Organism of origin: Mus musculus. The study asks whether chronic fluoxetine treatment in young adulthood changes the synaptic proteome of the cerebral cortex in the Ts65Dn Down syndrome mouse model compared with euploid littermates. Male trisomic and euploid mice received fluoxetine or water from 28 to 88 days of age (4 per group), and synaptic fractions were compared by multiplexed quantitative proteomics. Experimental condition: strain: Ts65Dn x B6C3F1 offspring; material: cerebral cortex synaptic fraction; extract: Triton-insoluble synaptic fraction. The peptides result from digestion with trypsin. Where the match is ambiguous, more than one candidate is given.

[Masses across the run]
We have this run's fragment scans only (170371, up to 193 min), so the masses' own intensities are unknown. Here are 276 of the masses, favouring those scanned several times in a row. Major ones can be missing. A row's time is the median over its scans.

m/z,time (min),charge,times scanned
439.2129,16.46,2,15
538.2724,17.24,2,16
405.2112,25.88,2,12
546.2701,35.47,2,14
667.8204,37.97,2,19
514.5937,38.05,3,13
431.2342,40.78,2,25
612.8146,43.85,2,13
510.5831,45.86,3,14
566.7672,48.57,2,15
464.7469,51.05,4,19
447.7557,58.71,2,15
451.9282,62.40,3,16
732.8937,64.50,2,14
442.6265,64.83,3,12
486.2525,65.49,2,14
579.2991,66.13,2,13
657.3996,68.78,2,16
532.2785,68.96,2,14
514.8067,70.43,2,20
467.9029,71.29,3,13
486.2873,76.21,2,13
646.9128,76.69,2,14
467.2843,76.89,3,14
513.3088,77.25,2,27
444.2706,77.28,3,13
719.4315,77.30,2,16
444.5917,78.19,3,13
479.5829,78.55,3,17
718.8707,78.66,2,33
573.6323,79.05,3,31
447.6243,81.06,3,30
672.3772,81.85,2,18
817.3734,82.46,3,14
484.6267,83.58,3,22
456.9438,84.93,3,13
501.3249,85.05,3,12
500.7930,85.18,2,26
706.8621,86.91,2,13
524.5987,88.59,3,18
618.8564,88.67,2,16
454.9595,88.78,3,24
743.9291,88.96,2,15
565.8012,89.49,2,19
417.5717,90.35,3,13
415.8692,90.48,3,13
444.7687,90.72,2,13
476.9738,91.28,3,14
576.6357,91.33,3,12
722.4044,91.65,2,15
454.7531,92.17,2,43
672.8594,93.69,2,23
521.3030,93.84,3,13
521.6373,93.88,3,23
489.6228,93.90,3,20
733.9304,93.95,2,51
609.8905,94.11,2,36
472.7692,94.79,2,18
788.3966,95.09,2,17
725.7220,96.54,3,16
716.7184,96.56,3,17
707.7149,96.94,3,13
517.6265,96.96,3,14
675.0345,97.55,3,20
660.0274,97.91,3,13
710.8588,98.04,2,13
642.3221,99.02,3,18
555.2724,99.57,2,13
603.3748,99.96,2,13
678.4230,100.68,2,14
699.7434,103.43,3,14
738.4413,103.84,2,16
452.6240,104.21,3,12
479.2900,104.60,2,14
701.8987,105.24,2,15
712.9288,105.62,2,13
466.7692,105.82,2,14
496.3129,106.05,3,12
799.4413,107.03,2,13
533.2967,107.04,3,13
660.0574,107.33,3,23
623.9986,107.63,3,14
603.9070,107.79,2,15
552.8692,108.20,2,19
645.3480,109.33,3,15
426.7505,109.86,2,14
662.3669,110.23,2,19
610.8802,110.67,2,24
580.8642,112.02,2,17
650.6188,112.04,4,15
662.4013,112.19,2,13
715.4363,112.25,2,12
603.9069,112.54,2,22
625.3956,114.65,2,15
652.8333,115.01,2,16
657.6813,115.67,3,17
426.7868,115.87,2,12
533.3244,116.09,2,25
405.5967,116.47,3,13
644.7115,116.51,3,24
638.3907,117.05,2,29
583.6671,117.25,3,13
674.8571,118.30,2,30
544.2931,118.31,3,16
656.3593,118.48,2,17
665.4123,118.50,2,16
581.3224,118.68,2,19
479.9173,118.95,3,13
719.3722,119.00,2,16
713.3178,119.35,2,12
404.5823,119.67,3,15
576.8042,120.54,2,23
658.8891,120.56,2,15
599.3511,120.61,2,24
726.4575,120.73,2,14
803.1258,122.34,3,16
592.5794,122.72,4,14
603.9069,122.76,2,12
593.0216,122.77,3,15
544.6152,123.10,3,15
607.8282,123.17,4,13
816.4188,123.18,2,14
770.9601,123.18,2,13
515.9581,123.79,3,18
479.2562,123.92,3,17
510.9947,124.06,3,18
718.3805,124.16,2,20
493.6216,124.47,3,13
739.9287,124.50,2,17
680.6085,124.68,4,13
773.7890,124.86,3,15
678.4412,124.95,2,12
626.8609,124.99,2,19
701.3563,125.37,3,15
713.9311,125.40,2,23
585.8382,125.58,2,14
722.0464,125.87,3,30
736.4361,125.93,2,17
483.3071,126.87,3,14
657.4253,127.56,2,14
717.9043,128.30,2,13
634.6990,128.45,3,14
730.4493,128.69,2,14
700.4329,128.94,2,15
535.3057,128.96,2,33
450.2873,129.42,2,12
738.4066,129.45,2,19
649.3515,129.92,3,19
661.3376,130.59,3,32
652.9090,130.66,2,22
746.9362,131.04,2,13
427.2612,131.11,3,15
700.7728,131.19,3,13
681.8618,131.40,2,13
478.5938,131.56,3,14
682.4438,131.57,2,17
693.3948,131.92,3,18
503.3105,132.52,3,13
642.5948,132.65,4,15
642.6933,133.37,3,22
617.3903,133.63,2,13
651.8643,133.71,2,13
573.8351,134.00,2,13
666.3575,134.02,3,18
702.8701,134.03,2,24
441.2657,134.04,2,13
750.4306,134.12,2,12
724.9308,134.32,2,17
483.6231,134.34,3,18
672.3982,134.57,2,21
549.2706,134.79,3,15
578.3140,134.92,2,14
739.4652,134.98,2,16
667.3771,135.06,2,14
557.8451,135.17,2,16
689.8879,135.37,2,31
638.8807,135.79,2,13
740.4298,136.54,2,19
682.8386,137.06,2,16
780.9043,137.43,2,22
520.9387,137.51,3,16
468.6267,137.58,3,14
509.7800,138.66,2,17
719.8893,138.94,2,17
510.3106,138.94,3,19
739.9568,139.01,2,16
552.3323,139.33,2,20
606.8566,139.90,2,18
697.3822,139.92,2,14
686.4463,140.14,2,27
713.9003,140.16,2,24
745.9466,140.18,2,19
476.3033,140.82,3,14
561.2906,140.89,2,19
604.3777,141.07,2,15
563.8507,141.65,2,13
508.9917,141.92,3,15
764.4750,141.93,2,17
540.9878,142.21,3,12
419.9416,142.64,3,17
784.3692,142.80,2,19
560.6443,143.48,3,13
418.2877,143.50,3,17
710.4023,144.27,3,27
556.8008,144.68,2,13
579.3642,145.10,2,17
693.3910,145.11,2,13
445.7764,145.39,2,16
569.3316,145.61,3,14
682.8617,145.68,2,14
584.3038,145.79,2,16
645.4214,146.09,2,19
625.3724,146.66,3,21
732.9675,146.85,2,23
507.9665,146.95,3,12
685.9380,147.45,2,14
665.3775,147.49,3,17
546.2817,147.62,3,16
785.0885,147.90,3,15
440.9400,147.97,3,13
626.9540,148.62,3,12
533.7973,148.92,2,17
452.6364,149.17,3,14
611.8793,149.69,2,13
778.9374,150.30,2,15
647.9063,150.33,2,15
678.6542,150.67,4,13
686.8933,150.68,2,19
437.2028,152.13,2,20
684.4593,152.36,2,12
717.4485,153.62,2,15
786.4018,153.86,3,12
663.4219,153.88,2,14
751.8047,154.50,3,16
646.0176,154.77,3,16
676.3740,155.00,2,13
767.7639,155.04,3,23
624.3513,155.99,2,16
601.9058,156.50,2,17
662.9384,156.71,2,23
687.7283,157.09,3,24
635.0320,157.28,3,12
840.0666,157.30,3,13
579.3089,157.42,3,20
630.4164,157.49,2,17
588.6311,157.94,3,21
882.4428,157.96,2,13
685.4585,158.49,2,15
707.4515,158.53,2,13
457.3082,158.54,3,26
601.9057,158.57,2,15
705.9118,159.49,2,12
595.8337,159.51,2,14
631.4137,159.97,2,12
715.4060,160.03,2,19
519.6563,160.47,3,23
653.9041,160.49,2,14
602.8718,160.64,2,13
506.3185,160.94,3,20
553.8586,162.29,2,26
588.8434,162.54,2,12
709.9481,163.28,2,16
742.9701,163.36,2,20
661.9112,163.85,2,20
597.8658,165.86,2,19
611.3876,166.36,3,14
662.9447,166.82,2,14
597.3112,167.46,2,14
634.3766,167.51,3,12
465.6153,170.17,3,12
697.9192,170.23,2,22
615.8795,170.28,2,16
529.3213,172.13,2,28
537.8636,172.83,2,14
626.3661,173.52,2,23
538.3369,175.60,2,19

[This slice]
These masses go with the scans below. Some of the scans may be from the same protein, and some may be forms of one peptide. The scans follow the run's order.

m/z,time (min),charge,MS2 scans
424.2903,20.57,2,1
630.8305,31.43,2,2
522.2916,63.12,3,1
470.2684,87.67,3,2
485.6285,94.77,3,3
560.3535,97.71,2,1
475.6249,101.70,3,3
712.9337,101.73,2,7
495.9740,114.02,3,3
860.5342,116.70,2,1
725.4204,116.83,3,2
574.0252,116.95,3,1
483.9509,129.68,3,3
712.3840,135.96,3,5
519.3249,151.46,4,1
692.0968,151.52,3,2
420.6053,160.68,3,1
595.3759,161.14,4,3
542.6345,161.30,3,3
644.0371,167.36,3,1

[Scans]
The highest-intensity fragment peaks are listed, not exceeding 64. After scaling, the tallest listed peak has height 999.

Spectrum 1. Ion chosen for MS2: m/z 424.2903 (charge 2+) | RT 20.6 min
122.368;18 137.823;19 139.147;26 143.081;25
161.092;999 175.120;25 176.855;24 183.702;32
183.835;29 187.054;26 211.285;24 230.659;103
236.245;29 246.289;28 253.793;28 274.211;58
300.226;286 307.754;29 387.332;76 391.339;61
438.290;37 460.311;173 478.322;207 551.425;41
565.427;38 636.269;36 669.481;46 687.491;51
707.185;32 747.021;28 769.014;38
Likeliest peptide: unidentified

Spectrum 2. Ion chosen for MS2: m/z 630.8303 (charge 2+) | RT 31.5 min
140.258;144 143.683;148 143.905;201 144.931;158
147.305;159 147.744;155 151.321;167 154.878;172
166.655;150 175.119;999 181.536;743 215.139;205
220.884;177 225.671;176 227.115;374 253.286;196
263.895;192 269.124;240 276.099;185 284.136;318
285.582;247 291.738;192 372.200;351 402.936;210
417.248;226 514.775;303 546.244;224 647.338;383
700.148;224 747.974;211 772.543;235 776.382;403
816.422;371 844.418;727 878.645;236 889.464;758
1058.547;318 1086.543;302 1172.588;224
Likeliest peptide: AGSRLETEIER, high
Fragment matches: y1 (175.12) | b4 (372.20) | y3 (417.25) | y8-NH3++ (514.78) | y5 (647.34) | y6 (776.38) | a8 (816.42) | b8 (844.42) | y7 (889.46) | a10 (1058.55) | b10 (1086.54) | y10-NH3 (1172.59)

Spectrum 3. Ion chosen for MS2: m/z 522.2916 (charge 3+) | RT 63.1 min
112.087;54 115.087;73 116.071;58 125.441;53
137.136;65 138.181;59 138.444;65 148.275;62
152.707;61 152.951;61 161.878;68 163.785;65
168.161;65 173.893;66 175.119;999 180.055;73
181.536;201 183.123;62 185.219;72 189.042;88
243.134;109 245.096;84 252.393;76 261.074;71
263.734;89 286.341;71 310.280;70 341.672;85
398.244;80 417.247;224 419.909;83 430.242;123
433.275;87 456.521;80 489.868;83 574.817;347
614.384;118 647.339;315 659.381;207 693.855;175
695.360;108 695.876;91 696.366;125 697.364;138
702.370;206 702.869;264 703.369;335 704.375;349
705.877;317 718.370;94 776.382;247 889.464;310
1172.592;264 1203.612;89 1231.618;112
Compared with scan 2, this peptide measures about 304.21 Da heavier. Recurring here: scan 2's y1, y3, y5, y6 and y7.
Likeliest peptide: [+304.2071]-AGSRLETEIER, high
Fragment matches: imm. R-NH3 (112.09) | y1 (175.12) | y3 (417.25) | b2 (433.28) | b8++ (574.82) | y5 (647.34) | b4-NH3 (659.38) | b10++ (695.88) | y6 (776.38) | y7 (889.46) | y10-NH3 (1172.59)

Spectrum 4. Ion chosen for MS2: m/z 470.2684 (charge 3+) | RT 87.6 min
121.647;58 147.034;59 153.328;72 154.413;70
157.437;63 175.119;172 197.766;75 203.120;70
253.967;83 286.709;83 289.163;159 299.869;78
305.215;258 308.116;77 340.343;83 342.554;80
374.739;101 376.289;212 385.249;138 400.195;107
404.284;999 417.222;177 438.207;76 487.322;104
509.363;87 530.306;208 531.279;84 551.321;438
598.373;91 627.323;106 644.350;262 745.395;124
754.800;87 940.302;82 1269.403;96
Likeliest peptide: [+304.2071]-VM[+15.9949]LTNIQNR, high
Fragment matches: y1 (175.12) | y2 (289.16) | intact tag (305.22) | a1 (376.29) | y3-NH3 (400.20) | b1 (404.28) | y3 (417.22) | b2-CH4SO (487.32) | y4 (530.31) | b2 (551.32) | y5-NH3 (627.32) | y5 (644.35) | y6 (745.40)

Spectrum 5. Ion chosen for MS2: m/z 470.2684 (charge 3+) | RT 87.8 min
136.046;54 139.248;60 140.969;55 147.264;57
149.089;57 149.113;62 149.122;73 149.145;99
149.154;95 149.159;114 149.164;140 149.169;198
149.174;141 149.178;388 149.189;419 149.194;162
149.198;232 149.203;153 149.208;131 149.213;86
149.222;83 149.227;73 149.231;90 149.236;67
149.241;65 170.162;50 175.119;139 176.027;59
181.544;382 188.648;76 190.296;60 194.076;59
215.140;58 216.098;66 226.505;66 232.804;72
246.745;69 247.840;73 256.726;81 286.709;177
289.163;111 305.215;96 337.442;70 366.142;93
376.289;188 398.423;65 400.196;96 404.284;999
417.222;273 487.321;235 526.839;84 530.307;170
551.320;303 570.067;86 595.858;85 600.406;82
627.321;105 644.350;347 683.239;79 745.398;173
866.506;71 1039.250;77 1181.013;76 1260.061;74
Same precursor as scan 4 and at about the same time. Recurring here: scan 4's b1, b2, y1, y2, y3, y4, y5 and y6.
Likeliest peptide: [+304.2071]-VM[+15.9949]LTNIQNR, high
Fragment matches: y1 (175.12) | y2 (289.16) | intact tag (305.22) | a1 (376.29) | y3-NH3 (400.20) | b1 (404.28) | y3 (417.22) | b2-CH4SO (487.32) | y4 (530.31) | b2 (551.32) | b3-CH4SO (600.41) | y5-NH3 (627.32) | y5 (644.35) | y6 (745.40)

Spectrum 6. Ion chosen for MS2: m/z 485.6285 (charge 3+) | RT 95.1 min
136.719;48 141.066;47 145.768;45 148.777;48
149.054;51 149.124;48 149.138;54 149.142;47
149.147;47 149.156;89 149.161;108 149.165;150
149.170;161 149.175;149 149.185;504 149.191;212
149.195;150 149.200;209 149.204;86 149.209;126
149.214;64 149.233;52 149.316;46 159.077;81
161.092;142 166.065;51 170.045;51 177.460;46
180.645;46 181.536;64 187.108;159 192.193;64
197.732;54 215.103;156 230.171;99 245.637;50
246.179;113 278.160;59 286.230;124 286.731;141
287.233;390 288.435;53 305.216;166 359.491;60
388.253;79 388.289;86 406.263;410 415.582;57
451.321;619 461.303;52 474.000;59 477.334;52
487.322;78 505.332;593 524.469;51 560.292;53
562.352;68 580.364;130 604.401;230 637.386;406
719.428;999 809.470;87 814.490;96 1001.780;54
Likeliest peptide: [+304.2071]-TVVDVGEK[+304.2071], high
Fragment matches: intact tag (305.22) | b1 (406.26) | y1 (451.32) | a2 (477.33) | b2-H2O (487.32) | b2 (505.33) | y2-H2O (562.35) | y2 (580.36) | b3 (604.40) | y3 (637.39) | b4 (719.43)

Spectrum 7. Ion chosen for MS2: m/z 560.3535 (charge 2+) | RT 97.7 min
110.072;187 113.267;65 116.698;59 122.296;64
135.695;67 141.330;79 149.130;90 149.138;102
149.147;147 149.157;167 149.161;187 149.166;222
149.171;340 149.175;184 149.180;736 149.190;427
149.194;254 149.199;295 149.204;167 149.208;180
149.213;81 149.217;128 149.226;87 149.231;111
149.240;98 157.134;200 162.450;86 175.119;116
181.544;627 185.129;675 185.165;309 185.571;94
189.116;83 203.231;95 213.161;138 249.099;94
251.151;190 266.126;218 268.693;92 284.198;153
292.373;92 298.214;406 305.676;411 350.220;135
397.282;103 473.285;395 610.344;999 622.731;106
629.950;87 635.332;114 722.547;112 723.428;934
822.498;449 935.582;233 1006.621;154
Likeliest peptide: LALVLHQLGR, high
Fragment matches: imm. H (110.07) | a2 (157.13) | y1 (175.12) | b2 (185.13) | int LV-CO (185.17) | int LV (213.16) | int LH (251.15) | int HQ (266.13) | int ALV (284.20) | b3 (298.21) | y5++ (305.68) | int VLH (350.22) | b4 (397.28) | y4 (473.29) | y5 (610.34) | y6 (723.43) | y7 (822.50) | y8 (935.58) | y9 (1006.62)

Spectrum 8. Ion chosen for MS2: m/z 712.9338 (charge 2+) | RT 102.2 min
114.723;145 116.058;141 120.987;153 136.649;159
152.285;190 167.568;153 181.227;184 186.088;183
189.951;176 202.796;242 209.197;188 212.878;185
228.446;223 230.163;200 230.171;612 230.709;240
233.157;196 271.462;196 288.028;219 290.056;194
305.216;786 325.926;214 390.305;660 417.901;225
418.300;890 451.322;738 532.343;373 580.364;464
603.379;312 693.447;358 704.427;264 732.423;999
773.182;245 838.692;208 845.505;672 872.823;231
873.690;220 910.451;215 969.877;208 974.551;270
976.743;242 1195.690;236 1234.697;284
Likeliest peptide: [+304.2071]-INAEIEK[+304.2071], high
Fragment matches: int NA (186.09) | intact tag (305.22) | a1 (390.31) | b1 (418.30) | y1 (451.32) | b2 (532.34) | y2 (580.36) | b3 (603.38) | y3 (693.45) | parent-NH3++ (704.43) | b4 (732.42) | b5 (845.51) | b6 (974.55)

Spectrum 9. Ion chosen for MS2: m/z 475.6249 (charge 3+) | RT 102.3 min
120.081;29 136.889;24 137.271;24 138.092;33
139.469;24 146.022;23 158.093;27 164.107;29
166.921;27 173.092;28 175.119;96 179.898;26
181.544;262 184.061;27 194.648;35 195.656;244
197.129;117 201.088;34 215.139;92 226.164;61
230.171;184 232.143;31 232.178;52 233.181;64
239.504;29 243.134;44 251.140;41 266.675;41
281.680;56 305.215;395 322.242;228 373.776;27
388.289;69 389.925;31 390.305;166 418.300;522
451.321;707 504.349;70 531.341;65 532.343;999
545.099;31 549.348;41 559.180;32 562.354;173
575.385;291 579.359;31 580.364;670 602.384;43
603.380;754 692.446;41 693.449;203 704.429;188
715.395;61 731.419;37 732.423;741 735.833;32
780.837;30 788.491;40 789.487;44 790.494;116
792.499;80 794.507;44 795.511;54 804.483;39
The same neutral mass as scan 8, in a different charge state and at about the same time. The peaks in common include that scan's b1, b2, b3, b4, y1, y2 and y3.
Likeliest peptide: [+304.2071]-INAEIEK[+304.2071], fairly high
Fragment matches: int AE-CO (173.09) | int AE (201.09) | int EI-CO (215.14) | y1++ (226.16) | int EI (243.13) | y2-H2O++ (281.68) | intact tag (305.22) | a1 (390.31) | b1 (418.30) | y1 (451.32) | a2 (504.35) | b2 (532.34) | y2-H2O (562.35) | a3 (575.39) | y2 (580.36) | b3 (603.38) | y3 (693.45) | a4 (704.43) | b4-NH3 (715.40) | b4 (732.42) | y4-H2O (804.48)

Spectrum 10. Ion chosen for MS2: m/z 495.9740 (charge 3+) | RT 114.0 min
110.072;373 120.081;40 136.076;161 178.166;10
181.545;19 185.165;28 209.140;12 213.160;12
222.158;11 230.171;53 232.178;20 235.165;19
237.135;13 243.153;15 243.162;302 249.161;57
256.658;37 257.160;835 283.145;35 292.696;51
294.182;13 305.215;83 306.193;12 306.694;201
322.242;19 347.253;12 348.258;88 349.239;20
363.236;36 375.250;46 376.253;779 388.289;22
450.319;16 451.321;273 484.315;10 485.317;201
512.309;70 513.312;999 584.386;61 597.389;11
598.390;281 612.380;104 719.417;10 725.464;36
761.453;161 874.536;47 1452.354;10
Likeliest peptide: [+304.2071]-AHVLYFK[+304.2071], high
Fragment matches: imm. H (110.07) | imm. F (120.08) | imm. Y (136.08) | int VL-CO (185.17) | int HV-CO (209.14) | int VL (213.16) | int HV (237.14) | b2++ (257.16) | intact tag (305.22) | b3++ (306.69) | a1 (348.26) | b4++ (363.24) | b1 (376.25) | y1 (451.32) | a2 (485.32) | b2 (513.31) | a3 (584.39) | y2 (598.39) | b3 (612.38) | b4 (725.46) | y3 (761.45) | y4 (874.54)

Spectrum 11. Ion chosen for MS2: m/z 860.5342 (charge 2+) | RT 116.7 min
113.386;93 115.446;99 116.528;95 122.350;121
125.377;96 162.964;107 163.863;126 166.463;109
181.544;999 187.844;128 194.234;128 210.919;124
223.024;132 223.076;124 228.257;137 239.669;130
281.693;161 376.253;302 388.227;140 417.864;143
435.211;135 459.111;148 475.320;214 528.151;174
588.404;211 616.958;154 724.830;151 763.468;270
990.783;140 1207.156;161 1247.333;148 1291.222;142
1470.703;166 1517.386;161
Likeliest peptide: [+304.2071]-AVLIAGQPGTGK[+304.2071], fairly high
Fragment matches: b1 (376.25) | b2 (475.32) | b3 (588.40) | y5 (763.47)

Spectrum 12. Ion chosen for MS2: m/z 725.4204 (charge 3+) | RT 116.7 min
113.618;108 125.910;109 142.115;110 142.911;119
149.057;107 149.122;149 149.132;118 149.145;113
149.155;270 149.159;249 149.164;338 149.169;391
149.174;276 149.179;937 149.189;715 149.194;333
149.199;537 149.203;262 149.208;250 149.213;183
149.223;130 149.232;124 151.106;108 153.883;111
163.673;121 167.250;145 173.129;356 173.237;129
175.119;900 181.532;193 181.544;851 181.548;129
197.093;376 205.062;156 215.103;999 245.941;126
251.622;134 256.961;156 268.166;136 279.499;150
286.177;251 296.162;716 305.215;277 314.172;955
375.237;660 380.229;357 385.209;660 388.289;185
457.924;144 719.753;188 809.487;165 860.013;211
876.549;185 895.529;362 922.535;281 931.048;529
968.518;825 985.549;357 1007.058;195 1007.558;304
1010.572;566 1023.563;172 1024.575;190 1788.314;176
Likeliest peptide: [+42.0106]-ATVAATTK[+304.2071]VPEIRDVTR, high
Fragment matches: y1 (175.12) | b2-H2O (197.09) | b2 (215.10) | a3 (286.18) | b3-H2O (296.16) | intact tag (305.22) | b3 (314.17) | y3 (375.24) | y6++ (380.23) | b4 (385.21) | parent-NH3+++ (719.75) | y11++ (809.49) | y12++ (860.01) | y13++ (895.53) | y14-NH3++ (922.54) | y14++ (931.05) | y8-NH3 (968.52) | y8 (985.55)

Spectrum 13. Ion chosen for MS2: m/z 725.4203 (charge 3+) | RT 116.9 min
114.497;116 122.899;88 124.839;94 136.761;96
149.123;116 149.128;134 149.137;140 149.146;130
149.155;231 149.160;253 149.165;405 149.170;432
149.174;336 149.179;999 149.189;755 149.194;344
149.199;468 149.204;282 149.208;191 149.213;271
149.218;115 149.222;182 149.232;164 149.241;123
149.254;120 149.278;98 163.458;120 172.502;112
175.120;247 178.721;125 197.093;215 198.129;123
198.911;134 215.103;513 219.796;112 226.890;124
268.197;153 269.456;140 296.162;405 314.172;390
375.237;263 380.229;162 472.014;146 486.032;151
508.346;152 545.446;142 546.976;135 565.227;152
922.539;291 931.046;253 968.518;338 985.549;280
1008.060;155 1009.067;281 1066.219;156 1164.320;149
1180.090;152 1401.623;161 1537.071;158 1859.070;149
The same precursor as scan 12 and at about the same time. Recurring here: scan 12's b2, b3, y1, y3, y6++, y8 and y14++.
Likeliest peptide: [+42.0106]-ATVAATTK[+304.2071]VPEIRDVTR, fairly high
Fragment matches: y1 (175.12) | b2-H2O (197.09) | b2 (215.10) | b3-H2O (296.16) | b3 (314.17) | y3 (375.24) | y6++ (380.23) | y14-NH3++ (922.54) | y14++ (931.05) | y8-NH3 (968.52) | y8 (985.55)

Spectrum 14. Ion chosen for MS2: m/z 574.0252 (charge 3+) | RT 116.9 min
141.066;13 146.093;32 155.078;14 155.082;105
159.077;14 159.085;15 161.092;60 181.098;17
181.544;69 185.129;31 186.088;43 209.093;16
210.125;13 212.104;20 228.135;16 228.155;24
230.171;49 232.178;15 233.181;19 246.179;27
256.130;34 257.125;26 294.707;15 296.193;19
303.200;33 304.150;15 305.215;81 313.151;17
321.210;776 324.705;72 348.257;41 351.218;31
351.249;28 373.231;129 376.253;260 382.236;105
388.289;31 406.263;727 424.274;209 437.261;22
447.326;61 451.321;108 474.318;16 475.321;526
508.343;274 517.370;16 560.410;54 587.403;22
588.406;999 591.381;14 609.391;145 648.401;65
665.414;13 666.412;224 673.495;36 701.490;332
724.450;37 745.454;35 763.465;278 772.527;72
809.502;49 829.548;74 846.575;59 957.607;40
Same neutral mass as scan 11, in a different charge state and at about the same time. The peaks in common include that scan's b1, b2, b3 and y5.
Likeliest peptide: [+304.2071]-AVLIAGQPGTGK[+304.2071], high
Fragment matches: int GT-H2O (141.07) | int PG (155.08) | int GT (159.08) | int IA (185.13) | int GQ (186.09) | int PGT (256.13) | int AGQ (257.13) | y3-H2O++ (296.19) | intact tag (305.22) | int PGTG (313.15) | y4-H2O++ (324.71) | a1 (348.26) | y5-H2O++ (373.23) | b1 (376.25) | y5++ (382.24) | y6-H2O++ (437.26) | a2 (447.33) | y1 (451.32) | b2 (475.32) | y2 (508.34) | a3 (560.41) | b3 (588.41) | y3-H2O (591.38) | y3 (609.39) | y4-H2O (648.40) | y4 (666.41) | a4 (673.50) | b4 (701.49) | y5-H2O (745.45) | y5 (763.47) | b5 (772.53) | b6 (829.55) | b7 (957.61)

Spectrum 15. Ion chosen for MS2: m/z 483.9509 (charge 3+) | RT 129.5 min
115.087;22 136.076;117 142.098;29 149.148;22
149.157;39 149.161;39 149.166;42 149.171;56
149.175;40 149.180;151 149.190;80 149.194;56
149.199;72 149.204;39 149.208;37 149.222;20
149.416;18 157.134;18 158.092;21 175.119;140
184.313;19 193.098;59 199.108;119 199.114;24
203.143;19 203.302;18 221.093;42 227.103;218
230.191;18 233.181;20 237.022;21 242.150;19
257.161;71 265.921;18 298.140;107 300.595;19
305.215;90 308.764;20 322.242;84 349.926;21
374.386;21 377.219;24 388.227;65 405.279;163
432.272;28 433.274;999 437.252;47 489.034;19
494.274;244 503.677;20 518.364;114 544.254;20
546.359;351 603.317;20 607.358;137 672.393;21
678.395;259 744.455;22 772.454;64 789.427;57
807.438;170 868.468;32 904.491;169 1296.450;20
Likeliest peptide: [+304.2071]-QIPEALGYVR, high
Fragment matches: imm. Y (136.08) | y1-NH3 (158.09) | y1 (175.12) | int GY-CO (193.10) | int PE-CO (199.11) | int GY (221.09) | int PE (227.10) | int ALG (242.15) | y2-NH3 (257.16) | int PEA (298.14) | intact tag (305.22) | a1 (405.28) | b1 (433.27) | y3 (437.25) | y4 (494.27) | a2 (518.36) | b2 (546.36) | y5 (607.36) | y6 (678.40) | a4 (744.46) | b4 (772.45) | y7-H2O (789.43) | y7 (807.44) | y8 (904.49)

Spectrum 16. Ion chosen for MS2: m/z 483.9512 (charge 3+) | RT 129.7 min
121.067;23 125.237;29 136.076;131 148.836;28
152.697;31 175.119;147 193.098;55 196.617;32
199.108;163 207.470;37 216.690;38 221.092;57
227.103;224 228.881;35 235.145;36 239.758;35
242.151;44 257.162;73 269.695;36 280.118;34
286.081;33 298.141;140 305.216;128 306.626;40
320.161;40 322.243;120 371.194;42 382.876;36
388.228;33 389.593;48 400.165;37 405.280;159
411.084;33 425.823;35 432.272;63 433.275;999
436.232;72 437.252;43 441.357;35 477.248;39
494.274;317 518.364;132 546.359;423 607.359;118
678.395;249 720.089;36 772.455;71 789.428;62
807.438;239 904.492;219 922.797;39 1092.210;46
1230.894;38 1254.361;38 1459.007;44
Same precursor as scan 15 and at about the same time. Shared peaks include that scan's b4, y1, y3, y4, y5, y6, y7 and y8.
Likeliest peptide: [+304.2071]-QIPEALGYVR, high
Fragment matches: imm. Y (136.08) | y1 (175.12) | int GY-CO (193.10) | int PE-CO (199.11) | int GY (221.09) | int PE (227.10) | int ALG (242.15) | y2-NH3 (257.16) | int PEA (298.14) | intact tag (305.22) | int GYV (320.16) | int EALG (371.19) | a1 (405.28) | b1 (433.28) | y3 (437.25) | y4-NH3 (477.25) | y4 (494.27) | a2 (518.36) | b2 (546.36) | y5 (607.36) | y6 (678.40) | b4 (772.46) | y7-H2O (789.43) | y7 (807.44) | y8 (904.49)

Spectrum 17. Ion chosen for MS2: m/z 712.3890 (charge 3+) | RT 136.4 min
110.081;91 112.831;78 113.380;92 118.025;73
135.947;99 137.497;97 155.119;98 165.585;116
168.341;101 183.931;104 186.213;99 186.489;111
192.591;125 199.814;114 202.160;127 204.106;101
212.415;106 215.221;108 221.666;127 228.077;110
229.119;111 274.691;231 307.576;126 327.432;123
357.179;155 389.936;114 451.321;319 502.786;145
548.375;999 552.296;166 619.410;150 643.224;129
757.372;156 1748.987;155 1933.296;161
Likeliest peptide: VEQALSEVASSLQSSAPK[+304.2071], fairly high
Fragment matches: b2 (229.12) | y2++ (274.69) | b3 (357.18) | y1 (451.32) | y2 (548.38) | y3 (619.41) | b7 (757.37)

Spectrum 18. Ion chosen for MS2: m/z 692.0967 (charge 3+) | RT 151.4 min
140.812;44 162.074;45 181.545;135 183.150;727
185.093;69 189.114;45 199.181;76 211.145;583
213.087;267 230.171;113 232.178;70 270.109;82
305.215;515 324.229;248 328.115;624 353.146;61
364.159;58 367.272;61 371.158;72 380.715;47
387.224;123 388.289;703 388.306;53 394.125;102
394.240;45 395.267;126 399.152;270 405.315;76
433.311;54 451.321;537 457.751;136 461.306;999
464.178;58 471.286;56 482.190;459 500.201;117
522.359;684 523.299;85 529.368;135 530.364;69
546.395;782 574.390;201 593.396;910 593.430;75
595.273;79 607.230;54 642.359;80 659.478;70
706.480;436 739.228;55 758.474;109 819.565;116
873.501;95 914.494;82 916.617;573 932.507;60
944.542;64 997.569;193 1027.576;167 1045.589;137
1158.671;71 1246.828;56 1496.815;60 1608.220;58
Likeliest peptide: LK[+304.2071]PDDATIPLLAAK[+304.2071], high
Fragment matches: intact tag (305.22) | int IPL (324.23) | int PDD (328.12) | int PLLA (395.27) | int PDDA (399.15) | y1-H2O (433.31) | y1 (451.32) | int PDDAT (500.20) | y2 (522.36) | b7++ (523.30) | b2-NH3 (529.37) | b2 (546.40) | y3 (593.40) | y4 (706.48) | b4 (758.47) | y5 (819.57) | b5 (873.50) | y6 (916.62) | b6 (944.54) | b7-H2O (1027.58) | b7 (1045.59) | b8 (1158.67)

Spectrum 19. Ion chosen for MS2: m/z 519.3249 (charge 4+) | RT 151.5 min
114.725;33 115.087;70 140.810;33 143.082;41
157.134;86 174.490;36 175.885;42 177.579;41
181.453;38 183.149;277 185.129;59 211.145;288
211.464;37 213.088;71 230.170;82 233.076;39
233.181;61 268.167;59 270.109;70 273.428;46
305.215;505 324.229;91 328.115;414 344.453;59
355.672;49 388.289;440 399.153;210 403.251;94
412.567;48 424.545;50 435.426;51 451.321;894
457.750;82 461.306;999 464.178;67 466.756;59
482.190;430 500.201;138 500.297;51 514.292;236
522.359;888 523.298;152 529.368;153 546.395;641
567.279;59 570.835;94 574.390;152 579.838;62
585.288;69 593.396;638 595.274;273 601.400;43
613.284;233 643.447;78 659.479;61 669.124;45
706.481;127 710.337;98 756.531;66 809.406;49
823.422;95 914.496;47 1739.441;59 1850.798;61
The same neutral mass as scan 18, in a different charge state and at about the same time. Shared peaks include scan 18's b2, b7++, y1, y2, y3 and y4.
Likeliest peptide: LK[+304.2071]PDDATIPLLAAK[+304.2071], high
Fragment matches: intact tag (305.22) | int IPL (324.23) | int PDD (328.12) | int PDDA (399.15) | y1 (451.32) | int PDDAT (500.20) | b7-H2O++ (514.29) | y2 (522.36) | b7++ (523.30) | b2-NH3 (529.37) | b2 (546.40) | b8-H2O++ (570.84) | b8++ (579.84) | y3 (593.40) | y9++ (601.40) | int PDDATI (613.28) | b3 (643.45) | y4 (706.48)

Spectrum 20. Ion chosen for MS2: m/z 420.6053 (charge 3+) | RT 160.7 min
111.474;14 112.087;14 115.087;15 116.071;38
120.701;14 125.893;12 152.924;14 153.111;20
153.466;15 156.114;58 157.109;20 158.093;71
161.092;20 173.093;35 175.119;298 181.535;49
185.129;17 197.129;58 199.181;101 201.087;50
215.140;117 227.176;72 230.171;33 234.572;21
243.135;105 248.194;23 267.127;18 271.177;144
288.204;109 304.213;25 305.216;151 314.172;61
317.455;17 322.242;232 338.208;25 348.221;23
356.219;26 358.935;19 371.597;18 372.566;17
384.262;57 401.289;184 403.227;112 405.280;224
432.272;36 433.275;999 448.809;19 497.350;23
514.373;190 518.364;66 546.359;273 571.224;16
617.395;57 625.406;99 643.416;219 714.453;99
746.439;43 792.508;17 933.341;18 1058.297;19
Likeliest peptide: [+304.2071]-QLAEILLR, high
Fragment matches: imm. R-NH3 (112.09) | y1-H2O (157.11) | y1-NH3 (158.09) | int AE-CO (173.09) | y1 (175.12) | int LA (185.13) | int IL-CO (199.18) | int AE (201.09) | int EI-CO (215.14) | int IL (227.18) | int EI (243.14) | y2-NH3 (271.18) | y2 (288.20) | intact tag (305.22) | int LAE (314.17) | int EIL-H2O (338.21) | int EIL (356.22) | y3-NH3 (384.26) | y3 (401.29) | a1 (405.28) | b1 (433.28) | y4-NH3 (497.35) | y4 (514.37) | a2 (518.36) | b2 (546.36) | b3 (617.40) | y5-H2O (625.41) | y5 (643.42) | y6 (714.45) | b4 (746.44)

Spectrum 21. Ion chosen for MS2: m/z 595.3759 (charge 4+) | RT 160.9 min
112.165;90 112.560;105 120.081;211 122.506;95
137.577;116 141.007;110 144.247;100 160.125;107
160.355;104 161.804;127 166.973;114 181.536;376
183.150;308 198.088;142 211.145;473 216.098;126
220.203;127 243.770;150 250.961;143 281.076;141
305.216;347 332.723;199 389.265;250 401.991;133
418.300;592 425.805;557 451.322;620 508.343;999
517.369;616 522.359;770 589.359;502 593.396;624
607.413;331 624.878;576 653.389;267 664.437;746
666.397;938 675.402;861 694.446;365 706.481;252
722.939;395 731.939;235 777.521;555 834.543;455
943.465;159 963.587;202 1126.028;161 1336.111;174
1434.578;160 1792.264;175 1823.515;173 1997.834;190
Relative to scan 19, this peptide measures about 304.20 Da heavier. Recurring here: that scan's y1, y2, y3 and y4. Moved by the same mass, divided by the ion's charge: that scan's b7++ to 675.40, b8++ to 731.94.
Likeliest peptide: [+304.2071]-LK[+304.2071]PDDATIPLLAAK[+304.2071], high
Fragment matches: int IP-CO (183.15) | int IP (211.15) | intact tag (305.22) | b1 (418.30) | b2++ (425.81) | y1 (451.32) | y2 (522.36) | b5++ (589.36) | y3 (593.40) | b6++ (624.88) | b7-H2O++ (666.40) | b7++ (675.40) | y4 (706.48) | b8-H2O++ (722.94) | b8++ (731.94)
Probable second peptide in the scan: [+304.2071]-LVFLGEQSVGK[+304.2071], 3+, precursor 595.70. Ions: y2 (508.34) | b2 (517.37) | y3 (607.41) | b3 (664.44) | y4 (694.45) | b4 (777.52) | b5 (834.54) | b6 (963.59)

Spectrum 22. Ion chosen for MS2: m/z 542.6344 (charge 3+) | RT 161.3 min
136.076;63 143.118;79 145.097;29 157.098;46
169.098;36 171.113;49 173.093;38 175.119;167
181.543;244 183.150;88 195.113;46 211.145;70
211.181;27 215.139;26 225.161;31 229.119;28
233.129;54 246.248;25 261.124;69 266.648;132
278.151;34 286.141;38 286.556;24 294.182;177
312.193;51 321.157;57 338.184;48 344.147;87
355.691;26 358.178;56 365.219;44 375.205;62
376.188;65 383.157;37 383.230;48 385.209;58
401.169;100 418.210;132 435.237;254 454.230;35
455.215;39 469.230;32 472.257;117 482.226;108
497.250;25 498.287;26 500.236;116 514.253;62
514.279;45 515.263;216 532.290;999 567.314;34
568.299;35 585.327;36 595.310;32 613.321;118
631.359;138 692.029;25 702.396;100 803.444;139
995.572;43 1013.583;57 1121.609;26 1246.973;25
Likeliest peptide: VGLDDLPLTAVPPYR, high
Fragment matches: imm. Y (136.08) | int GL-CO (143.12) | int TA-CO (145.10) | b2 (157.10) | int GL (171.11) | int TA (173.09) | y1 (175.12) | int LP-CO (183.15) | int PP (195.11) | int LP (211.15) | int LT (215.14) | int LD (229.12) | int PY-CO (233.13) | int PY (261.12) | y4++ (266.65) | int GLD (286.14) | int VPP (294.18) | int PLT (312.19) | y2-NH3 (321.16) | y2 (338.18) | int LDD (344.15) | int PPY (358.18) | int AVPP (365.22) | int PLTA (383.23) | b4 (385.21) | int GLDD (401.17) | y3-NH3 (418.21) | y3 (435.24) | b5-H2O (482.23) | y9-H2O++ (498.29) | b5 (500.24) | y4-H2O (514.28) | y4-NH3 (515.26) | y4 (532.29) | a6 (585.33) | b6-H2O (595.31) | b6 (613.32) | y5 (631.36) | y6 (702.40) | y7 (803.44) | y9-H2O (995.57) | y9 (1013.58)

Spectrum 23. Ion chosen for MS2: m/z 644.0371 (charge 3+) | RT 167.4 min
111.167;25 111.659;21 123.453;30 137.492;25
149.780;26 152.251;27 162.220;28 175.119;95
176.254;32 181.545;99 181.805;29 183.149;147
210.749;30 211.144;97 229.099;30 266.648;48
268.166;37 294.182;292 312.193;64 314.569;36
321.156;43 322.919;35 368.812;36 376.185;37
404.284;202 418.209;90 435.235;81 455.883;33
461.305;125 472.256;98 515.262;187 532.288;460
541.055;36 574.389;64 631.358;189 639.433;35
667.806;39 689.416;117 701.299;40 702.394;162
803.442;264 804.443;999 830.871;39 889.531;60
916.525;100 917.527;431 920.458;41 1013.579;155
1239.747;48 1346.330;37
Compared with scan 22, this peptide measures about 304.21 Da heavier. The peaks in common include that scan's y1, y3, y4, y4++, y5, y6, y7 and y9. Moved by the same mass: that scan's b2 to 461.31, b4 to 689.42, b5 to 804.44, b6 to 917.53.
Likeliest peptide: [+304.2071]-VGLDDLPLTAVPPYR, high
Fragment matches: y1 (175.12) | int LP-CO (183.15) | int LP (211.14) | y4++ (266.65) | int AVP (268.17) | int VPP (294.18) | int PLT (312.19) | y2-NH3 (321.16) | b1 (404.28) | y3-NH3 (418.21) | y3 (435.24) | b2 (461.31) | y4-NH3 (515.26) | y4 (532.29) | b3 (574.39) | y5 (631.36) | b4 (689.42) | y6 (702.39) | y7 (803.44) | b5 (804.44) | a6 (889.53) | y8 (916.53) | b6 (917.53) | y9 (1013.58)

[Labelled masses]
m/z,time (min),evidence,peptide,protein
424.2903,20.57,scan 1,unknown,-
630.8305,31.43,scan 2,AGSRLETEIER,Ttc7b
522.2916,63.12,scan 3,[+304.2071]-AGSRLETEIER,Ttc7b
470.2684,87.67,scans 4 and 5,[+304.2071]-VM[+15.9949]LTNIQNR,Ttc7b
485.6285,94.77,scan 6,[+304.2071]-TVVDVGEK[+304.2071],Ttc7b
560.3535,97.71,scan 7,LALVLHQLGR,Ttc7b
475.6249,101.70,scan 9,[+304.2071]-INAEIEK[+304.2071],Gna11
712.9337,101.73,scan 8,[+304.2071]-INAEIEK[+304.2071],Gna11
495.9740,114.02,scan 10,[+304.2071]-AHVLYFK[+304.2071],Ttc7b
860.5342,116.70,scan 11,[+304.2071]-AVLIAGQPGTGK[+304.2071],Ruvbl2
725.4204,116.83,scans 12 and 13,[+42.0106]-ATVAATTK[+304.2071]VPEIRDVTR,Ruvbl2
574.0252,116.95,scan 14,[+304.2071]-AVLIAGQPGTGK[+304.2071],Ruvbl2
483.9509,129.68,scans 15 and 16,[+304.2071]-QIPEALGYVR,Ttc7b
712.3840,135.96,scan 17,VEQALSEVASSLQSSAPK[+304.2071],Ttc7b
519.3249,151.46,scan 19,LK[+304.2071]PDDATIPLLAAK[+304.2071],Ttc7b
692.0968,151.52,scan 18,LK[+304.2071]PDDATIPLLAAK[+304.2071],Ttc7b
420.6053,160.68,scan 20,[+304.2071]-QLAEILLR,Ttc7b
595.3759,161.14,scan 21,[+304.2071]-LK[+304.2071]PDDATIPLLAAK[+304.2071],Ttc7b
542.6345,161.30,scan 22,VGLDDLPLTAVPPYR,Ttc7b
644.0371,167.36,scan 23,[+304.2071]-VGLDDLPLTAVPPYR,Ttc7b

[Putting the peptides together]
- Scans 2, 3, 4, 5, 6, 7, 10, 15, 16, 17, 18, 19, 20, 21, 22 and 23: 10 peptides of Tetratricopeptide repeat protein 7B (Ttc7b, E9Q6P5). These scans cover residues 6-16, 123-137, 193-201, 225-231, 264-271, 426-439, 457-464, 530-539, 668-685 and 770-779 of its 843 residues.
- Scans 11, 12, 13 and 14: 2 peptides of RuvB-like 2 (Ruvbl2, Q9WTM5). These scans cover residues 2-18 and 72-83 of its 463 residues.